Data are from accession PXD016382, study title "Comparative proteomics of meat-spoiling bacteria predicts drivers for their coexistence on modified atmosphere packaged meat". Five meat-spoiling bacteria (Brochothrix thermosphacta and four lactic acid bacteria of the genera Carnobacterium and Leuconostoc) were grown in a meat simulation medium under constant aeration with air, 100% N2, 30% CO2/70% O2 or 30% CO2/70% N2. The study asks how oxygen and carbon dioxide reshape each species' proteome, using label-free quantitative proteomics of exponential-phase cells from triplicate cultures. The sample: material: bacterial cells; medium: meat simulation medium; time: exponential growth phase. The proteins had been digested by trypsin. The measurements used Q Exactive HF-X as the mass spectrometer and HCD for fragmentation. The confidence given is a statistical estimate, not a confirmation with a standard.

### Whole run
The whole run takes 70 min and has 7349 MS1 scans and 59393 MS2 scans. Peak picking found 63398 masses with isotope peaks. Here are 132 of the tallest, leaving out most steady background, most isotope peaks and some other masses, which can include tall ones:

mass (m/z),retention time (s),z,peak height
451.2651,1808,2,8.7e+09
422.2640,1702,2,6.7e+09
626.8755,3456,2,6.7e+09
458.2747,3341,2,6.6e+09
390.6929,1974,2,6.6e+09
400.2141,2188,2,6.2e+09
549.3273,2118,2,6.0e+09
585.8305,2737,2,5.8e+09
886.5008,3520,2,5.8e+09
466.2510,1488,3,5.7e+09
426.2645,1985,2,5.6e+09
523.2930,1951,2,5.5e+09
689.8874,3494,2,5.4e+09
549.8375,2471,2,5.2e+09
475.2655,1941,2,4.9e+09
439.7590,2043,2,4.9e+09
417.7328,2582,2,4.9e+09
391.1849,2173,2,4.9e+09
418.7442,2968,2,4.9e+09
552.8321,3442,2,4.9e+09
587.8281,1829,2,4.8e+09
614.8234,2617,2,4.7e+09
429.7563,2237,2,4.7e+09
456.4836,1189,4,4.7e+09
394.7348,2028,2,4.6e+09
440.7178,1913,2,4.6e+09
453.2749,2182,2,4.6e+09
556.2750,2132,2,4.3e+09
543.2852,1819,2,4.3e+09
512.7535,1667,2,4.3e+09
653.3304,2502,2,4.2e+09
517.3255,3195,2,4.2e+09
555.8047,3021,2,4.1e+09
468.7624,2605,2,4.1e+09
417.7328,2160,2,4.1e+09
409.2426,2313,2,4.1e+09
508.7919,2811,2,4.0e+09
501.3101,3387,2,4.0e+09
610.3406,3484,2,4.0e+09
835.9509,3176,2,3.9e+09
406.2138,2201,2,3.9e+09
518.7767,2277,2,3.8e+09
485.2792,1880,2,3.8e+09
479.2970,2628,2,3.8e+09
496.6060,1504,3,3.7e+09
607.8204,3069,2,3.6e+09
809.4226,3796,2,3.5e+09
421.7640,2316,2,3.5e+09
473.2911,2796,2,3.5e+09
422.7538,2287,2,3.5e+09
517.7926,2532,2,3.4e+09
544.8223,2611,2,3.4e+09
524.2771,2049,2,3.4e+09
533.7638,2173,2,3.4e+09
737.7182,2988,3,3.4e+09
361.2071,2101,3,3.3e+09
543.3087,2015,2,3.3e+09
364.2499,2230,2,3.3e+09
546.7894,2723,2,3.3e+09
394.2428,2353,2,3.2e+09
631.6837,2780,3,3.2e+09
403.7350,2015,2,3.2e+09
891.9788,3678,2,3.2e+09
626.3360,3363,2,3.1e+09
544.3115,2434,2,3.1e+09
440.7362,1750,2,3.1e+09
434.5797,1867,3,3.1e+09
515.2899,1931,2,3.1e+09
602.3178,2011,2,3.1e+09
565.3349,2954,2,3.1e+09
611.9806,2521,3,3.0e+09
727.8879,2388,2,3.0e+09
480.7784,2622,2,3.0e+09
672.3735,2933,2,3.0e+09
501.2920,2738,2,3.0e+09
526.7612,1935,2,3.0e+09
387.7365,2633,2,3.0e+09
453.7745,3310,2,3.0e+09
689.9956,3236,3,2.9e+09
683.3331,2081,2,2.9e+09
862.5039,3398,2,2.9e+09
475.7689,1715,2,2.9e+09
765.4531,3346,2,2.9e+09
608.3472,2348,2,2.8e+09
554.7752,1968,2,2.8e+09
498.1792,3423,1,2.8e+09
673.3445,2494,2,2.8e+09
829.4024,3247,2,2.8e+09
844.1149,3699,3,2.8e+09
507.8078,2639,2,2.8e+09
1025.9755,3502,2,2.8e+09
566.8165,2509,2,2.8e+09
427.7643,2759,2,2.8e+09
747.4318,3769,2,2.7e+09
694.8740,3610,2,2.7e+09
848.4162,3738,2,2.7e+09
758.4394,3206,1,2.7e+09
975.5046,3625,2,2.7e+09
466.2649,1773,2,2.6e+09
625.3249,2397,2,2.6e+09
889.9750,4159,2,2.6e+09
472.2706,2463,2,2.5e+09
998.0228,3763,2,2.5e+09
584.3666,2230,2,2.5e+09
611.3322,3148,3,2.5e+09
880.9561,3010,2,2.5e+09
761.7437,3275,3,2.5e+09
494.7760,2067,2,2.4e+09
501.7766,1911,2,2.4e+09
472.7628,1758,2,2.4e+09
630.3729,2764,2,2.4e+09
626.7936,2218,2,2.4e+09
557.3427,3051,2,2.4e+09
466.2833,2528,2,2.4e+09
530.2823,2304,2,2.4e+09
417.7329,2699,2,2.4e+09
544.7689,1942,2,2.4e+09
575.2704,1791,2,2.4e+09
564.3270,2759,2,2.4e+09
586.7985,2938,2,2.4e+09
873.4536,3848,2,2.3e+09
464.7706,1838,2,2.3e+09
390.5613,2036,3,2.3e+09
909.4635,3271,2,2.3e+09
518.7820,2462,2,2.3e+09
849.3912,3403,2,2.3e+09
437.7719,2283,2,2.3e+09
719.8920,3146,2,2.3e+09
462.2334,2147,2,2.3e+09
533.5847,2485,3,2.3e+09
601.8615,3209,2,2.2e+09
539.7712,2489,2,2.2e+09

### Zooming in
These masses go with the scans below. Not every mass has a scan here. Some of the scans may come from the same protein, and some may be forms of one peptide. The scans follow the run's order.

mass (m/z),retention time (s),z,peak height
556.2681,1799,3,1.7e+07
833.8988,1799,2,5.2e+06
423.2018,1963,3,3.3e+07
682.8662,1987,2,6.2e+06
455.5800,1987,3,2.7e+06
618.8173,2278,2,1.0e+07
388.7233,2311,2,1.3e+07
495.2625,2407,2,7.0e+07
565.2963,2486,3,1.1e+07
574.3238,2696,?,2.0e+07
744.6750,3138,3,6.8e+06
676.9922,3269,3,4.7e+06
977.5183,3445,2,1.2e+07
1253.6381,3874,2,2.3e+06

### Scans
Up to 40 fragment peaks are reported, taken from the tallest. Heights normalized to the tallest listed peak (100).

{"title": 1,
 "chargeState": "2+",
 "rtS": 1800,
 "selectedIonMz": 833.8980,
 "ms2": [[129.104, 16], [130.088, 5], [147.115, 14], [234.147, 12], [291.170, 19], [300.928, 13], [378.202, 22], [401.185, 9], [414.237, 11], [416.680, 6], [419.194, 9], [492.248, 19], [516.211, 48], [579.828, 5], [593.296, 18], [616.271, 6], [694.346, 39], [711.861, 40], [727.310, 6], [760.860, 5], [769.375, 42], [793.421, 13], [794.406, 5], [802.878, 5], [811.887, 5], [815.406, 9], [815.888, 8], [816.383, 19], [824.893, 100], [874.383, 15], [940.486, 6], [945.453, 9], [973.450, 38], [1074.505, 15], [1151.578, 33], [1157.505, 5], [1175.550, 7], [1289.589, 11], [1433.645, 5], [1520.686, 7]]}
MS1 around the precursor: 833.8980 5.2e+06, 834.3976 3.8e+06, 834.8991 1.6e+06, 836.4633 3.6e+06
Peptide call: EDRDPNFVTTNSGSK, 0.99
Matched peaks:
y(1)-18 129.104
y(1)-17 130.088
y(1) 147.115
y(2) 234.147
y(3) 291.170
y(4) 378.202
b(3) 401.185
y(5) 492.248
b(4) 516.211
y(6) 593.296
y(7) 694.346
y(13)^2+ 711.861
b(6) 727.310
y(14)-17^2+ 760.860
y(14)^2+ 769.375
y(8) 793.421
p-18^2+ 824.893
b(7) 874.383
y(9) 940.486
a(8) 945.453
b(8) 973.450
b(9) 1074.505
y(11) 1151.578
b(10) 1175.550
b(11) 1289.589
b(13) 1433.645
b(14) 1520.686

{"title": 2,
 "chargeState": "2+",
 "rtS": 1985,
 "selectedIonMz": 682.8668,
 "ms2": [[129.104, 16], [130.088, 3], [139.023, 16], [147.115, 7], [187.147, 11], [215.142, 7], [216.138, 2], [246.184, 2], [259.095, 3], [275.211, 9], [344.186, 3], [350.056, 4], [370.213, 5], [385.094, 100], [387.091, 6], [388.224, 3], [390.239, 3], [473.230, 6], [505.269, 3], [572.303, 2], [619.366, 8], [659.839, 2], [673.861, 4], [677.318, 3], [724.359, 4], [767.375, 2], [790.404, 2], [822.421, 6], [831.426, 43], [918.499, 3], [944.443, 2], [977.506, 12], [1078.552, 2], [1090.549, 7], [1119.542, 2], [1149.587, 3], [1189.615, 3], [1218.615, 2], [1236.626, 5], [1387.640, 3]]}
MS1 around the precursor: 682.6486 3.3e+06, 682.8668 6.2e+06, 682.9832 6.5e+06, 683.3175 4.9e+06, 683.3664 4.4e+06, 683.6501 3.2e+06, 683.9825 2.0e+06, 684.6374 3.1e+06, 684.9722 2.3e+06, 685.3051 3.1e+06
Peptide call: KSATPEEFTQVK, 0.99
Matched peaks:
y(1)-18 129.104
y(1)-17 130.088
y(1) 147.115
b(2) 216.138
y(2) 246.184
b(4)-18 370.213
b(4) 388.224
p-18^2+ 673.861
y(8) 977.506
y(9) 1078.552
b(10) 1119.542
y(10) 1149.587
b(11) 1218.615
y(11) 1236.626

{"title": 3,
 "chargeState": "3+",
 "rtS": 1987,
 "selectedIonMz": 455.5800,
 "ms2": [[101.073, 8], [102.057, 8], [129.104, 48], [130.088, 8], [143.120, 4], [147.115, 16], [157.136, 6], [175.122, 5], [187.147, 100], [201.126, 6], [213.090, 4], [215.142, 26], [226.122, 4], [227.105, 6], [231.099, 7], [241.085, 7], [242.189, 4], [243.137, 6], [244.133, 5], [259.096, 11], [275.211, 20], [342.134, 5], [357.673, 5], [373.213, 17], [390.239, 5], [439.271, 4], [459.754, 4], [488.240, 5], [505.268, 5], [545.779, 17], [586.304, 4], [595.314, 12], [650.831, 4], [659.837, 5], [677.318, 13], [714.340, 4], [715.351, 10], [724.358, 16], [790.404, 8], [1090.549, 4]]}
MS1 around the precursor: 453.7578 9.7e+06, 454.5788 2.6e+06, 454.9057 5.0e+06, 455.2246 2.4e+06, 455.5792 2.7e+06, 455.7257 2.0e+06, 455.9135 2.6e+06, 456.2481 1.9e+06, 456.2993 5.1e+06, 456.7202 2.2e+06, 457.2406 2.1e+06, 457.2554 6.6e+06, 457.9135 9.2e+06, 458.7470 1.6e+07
Peptide call: not identified

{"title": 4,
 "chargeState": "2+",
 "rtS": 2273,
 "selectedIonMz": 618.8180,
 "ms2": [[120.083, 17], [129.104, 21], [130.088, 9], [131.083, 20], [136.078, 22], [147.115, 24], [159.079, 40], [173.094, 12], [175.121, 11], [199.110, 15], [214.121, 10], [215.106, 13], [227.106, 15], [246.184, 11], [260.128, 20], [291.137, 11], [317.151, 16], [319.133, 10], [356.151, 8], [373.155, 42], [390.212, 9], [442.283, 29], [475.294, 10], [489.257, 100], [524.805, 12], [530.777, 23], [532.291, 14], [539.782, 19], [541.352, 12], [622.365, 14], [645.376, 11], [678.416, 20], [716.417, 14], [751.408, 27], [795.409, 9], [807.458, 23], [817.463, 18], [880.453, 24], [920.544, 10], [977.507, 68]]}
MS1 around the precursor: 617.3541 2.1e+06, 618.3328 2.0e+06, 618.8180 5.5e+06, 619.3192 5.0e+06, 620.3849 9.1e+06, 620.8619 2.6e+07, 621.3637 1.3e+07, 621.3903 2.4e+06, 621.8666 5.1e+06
Against scan 2, the neutral mass is about 128.10 Da lighter. Shared peaks include scan 2's y(1), y(2) and y(8). Moved by the same mass: that scan's b(4) to 260.128 (b(3) here).
Peptide call: SATPEEFTQVK, 0.99
Matched peaks:
immonium F 120.083
y(1)-18 129.104
y(1)-17 130.088
a(2) 131.083
y(1) 147.115
b(2) 159.079
int. AT 173.094
int. TP 199.110
int. PE 227.106
y(2) 246.184
b(3) 260.128
int. PEE 356.151
y(4) 475.294
y(8)^2+ 489.257
y(9)-18^2+ 530.777
y(9)^2+ 539.782
y(5) 622.365
y(6) 751.408
y(7) 880.453
y(8) 977.507

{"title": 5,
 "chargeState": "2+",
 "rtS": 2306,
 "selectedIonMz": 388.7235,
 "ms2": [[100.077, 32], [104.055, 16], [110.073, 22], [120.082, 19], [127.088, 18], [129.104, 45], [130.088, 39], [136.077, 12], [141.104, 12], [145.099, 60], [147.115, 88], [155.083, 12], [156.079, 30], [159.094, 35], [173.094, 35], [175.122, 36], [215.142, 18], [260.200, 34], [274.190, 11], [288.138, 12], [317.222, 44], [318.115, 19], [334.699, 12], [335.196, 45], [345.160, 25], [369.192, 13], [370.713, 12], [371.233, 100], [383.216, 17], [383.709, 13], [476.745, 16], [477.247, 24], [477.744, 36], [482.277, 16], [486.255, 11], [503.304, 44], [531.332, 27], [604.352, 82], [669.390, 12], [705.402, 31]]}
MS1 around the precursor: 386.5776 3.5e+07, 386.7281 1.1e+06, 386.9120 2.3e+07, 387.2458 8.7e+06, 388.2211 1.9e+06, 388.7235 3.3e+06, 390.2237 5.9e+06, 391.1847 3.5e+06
Peptide call: ATTWGLK, 0.99
Matched peaks:
y(1)-18 129.104
y(1)-17 130.088
a(2) 145.099
y(1) 147.115
b(2)-18 155.083
immonium W 159.094
b(2) 173.094
y(2) 260.200
int. TW 288.138
y(3) 317.222
int. TWG 345.160
y(4) 503.304
y(5) 604.352
y(6) 705.402

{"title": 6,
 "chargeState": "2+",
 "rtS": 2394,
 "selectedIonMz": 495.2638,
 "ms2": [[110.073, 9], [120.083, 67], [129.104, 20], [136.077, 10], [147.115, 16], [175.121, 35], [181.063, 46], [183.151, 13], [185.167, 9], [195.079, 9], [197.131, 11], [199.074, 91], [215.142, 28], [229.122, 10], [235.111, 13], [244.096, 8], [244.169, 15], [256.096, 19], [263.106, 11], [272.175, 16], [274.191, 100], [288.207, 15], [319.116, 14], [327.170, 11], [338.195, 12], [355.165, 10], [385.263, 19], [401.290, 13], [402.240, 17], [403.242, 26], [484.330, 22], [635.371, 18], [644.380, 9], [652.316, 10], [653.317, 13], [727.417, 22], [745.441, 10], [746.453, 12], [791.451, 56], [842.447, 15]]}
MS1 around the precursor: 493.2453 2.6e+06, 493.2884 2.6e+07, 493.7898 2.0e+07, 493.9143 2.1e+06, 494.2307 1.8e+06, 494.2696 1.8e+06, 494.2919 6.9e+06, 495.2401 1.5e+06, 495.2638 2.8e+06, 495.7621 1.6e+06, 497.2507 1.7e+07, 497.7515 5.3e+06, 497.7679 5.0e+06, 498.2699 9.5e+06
Peptide call: FDNEVLPR, 0.99
Matched peaks:
immonium F 120.083
y(1) 175.121
a(2) 235.111
b(2) 263.106
y(2) 272.175
y(3) 385.263
y(4) 484.330
y(6) 727.417
y(7) 842.447

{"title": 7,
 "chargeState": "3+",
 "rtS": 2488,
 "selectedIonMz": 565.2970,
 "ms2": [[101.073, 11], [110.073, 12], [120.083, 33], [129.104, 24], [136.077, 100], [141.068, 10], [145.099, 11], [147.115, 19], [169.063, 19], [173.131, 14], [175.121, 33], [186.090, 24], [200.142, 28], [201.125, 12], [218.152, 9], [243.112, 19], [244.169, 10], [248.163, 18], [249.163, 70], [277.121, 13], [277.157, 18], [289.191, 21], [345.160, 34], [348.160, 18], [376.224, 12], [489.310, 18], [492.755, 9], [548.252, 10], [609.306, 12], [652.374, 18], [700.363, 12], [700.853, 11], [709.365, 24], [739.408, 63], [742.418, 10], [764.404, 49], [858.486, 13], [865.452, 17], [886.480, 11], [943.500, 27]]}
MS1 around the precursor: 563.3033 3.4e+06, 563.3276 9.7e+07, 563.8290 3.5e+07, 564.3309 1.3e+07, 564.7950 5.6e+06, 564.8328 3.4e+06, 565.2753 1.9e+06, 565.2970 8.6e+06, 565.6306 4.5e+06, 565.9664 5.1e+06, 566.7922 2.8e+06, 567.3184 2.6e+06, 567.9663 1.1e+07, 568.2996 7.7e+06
Peptide call: YLTVTNHTPYTLDR, 0.90
Matched peaks:
immonium H 110.073
immonium Y 136.077
int. TV-28 173.131
y(1) 175.121
int. TV 201.125
a(2) 249.163
b(2) 277.157
y(8)-18^2+ 492.755
y(10)^2+ 609.306
y(12)-18^2+ 700.363
y(12)-17^2+ 700.853
y(12)^2+ 709.365
y(6) 764.404
y(7) 865.452

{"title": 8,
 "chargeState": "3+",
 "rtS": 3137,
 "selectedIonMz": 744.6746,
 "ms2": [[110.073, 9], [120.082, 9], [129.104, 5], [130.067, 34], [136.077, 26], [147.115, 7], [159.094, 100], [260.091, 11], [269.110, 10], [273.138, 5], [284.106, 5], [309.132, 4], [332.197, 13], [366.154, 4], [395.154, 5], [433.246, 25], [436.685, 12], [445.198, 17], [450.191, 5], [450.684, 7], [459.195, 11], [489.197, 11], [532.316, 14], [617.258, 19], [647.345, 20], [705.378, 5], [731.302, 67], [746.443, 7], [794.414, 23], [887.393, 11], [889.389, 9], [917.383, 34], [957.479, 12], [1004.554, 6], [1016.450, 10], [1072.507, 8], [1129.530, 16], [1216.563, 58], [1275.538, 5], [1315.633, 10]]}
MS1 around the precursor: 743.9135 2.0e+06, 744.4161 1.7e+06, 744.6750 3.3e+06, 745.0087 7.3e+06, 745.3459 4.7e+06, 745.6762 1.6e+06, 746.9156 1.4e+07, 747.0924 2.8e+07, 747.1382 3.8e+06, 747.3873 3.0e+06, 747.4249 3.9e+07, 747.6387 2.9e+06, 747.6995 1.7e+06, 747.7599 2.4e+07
Peptide call: HMGYQNWVSGDYFDVTGQK, 0.99
Matched peaks:
immonium H 110.073
immonium F 120.082
y(1)-18 129.104
immonium Y 136.077
y(1) 147.115
immonium W 159.094
int. SGD 260.091
b(2) 269.110
b(5)^2+ 309.132
y(3) 332.197
b(6)^2+ 366.154
y(4) 433.246
b(7)-18^2+ 450.191
b(7)-17^2+ 450.684
b(7)^2+ 459.195
b(4) 489.197
y(5) 532.316
b(5) 617.258
y(6) 647.345
b(6) 731.302
y(7) 794.414
a(7) 889.389
b(7) 917.383
y(8) 957.479
b(8) 1016.450
y(9) 1072.507
y(10) 1129.530
y(11) 1216.563
b(11) 1275.538
y(12) 1315.633

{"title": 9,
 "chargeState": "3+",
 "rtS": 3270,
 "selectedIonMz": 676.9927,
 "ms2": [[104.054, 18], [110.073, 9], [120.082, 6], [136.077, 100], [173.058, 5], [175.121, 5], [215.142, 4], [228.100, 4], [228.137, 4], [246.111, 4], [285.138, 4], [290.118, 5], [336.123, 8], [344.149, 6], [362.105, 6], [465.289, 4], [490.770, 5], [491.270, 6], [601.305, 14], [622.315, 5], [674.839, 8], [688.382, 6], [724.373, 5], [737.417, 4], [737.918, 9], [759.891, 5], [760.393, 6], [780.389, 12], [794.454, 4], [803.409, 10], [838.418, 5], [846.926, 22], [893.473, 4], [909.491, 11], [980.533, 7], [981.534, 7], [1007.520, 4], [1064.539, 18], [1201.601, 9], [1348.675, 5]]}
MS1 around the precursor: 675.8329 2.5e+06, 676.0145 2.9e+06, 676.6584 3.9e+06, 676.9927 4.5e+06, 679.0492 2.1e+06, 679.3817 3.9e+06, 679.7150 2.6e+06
Peptide call: DGYSSAVFHGNLGTFWNR with an M+1 precursor, 0.99
Matched peaks:
immonium H 110.073
immonium F 120.082
immonium Y 136.077
b(2) 173.058
y(1) 175.121
int. SSA-18 228.100
int. NL 228.137
int. SSA 246.111
int. FH 285.138
b(3) 336.123
y(10)^2+ 601.305
y(4) 622.315
y(11)^2+ 674.839
y(12)^2+ 724.373
y(13)^2+ 759.891
y(13)^2+ isotope 760.393
y(6) 780.389
y(14)^2+ 803.409
y(15)-17^2+ 838.418
y(15)^2+ 846.926
y(7) 893.473
y(8) 1007.520
y(9) 1064.539
y(10) 1201.601
y(11) 1348.675

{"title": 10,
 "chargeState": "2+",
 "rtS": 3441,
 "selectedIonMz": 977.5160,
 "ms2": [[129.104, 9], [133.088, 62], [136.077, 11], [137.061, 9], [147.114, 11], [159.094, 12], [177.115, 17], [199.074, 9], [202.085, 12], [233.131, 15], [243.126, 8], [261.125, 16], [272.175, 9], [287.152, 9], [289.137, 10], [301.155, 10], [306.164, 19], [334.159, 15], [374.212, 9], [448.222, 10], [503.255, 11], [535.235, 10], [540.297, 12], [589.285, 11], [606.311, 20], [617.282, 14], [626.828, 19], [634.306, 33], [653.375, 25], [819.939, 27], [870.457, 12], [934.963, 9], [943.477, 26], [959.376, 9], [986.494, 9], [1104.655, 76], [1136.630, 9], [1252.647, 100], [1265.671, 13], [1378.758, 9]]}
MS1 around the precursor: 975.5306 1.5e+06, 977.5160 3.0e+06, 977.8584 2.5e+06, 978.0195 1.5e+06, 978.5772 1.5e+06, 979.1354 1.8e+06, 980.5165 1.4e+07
Peptide call: ESVPYLENLQQPFYVK, 0.90
Matched peaks:
y(1)-18 129.104
immonium Y 136.077
y(1) 147.114
b(2)-18 199.074
y(5) 653.375
y(13)^2+ 819.939
y(9) 1136.630
y(10) 1265.671
y(11) 1378.758

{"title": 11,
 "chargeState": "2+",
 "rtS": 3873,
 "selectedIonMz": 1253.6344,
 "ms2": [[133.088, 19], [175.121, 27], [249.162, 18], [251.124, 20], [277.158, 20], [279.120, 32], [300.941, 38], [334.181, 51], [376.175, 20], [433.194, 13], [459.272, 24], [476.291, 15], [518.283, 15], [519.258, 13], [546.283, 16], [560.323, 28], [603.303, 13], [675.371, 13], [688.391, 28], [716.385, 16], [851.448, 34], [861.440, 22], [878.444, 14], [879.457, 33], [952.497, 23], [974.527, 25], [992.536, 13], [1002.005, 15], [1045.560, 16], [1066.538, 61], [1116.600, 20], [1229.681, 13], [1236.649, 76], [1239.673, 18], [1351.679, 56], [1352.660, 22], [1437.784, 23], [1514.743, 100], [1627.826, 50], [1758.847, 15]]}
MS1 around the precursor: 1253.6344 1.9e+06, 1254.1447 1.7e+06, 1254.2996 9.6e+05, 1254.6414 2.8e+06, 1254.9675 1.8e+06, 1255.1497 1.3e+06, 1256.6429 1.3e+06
Peptide call: YLGLGPFMIYDGINTYQTGQVR, 0.90
Matched peaks:
y(1) 175.121
a(2) 249.162
int. FM-28 251.124
b(2) 277.158
int. FM 279.120
b(3) 334.181
int. PFM 376.175
int. GPFM 433.194
y(4) 459.272
y(5) 560.323
y(7) 851.448
b(8)-18 861.440
b(8) 879.457
y(8) 952.497
b(9)-18 974.527
b(9) 992.536
y(17)^2+ 1002.005
y(9) 1066.538
y(11) 1236.649
y(12) 1351.679
y(13) 1514.743
y(14) 1627.826

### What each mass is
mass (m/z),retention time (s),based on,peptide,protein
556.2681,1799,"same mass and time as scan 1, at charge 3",EDRDPNFVTTNSGSK,LTA synthase family protein (A0A9Q3XVC9)
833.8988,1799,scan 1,EDRDPNFVTTNSGSK,LTA synthase family protein (A0A9Q3XVC9)
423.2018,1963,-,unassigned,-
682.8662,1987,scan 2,KSATPEEFTQVK,LTA synthase family protein (A0A9Q3XVC9)
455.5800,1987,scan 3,unassigned,-
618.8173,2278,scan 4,SATPEEFTQVK,LTA synthase family protein (A0A9Q3XVC9)
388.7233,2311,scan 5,ATTWGLK,LTA synthase family protein (A0A9Q3XVC9)
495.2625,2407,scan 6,FDNEVLPR,LTA synthase family protein (A0A9Q3XVC9)
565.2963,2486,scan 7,YLTVTNHTPYTLDR,LTA synthase family protein (A0A9Q3XVC9)
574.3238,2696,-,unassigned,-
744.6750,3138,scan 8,HMGYQNWVSGDYFDVTGQK,LTA synthase family protein (A0A9Q3XVC9)
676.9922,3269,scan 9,DGYSSAVFHGNLGTFWNR with an M+1 precursor,LTA synthase family protein (A0A9Q3XVC9)
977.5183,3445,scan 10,ESVPYLENLQQPFYVK,LTA synthase family protein (A0A9Q3XVC9)
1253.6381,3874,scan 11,YLGLGPFMIYDGINTYQTGQVR,LTA synthase family protein (A0A9Q3XVC9)

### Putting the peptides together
- Scans 1, 2, 4, 5, 6, 7, 8, 9, 10 and 11: 10 peptides of LTA synthase family protein (KIJ12_04725, A0A9Q3XVC9). These scans cover residues 170-177, 218-251, 364-381, 387-412 and 419-463 of its 736 residues.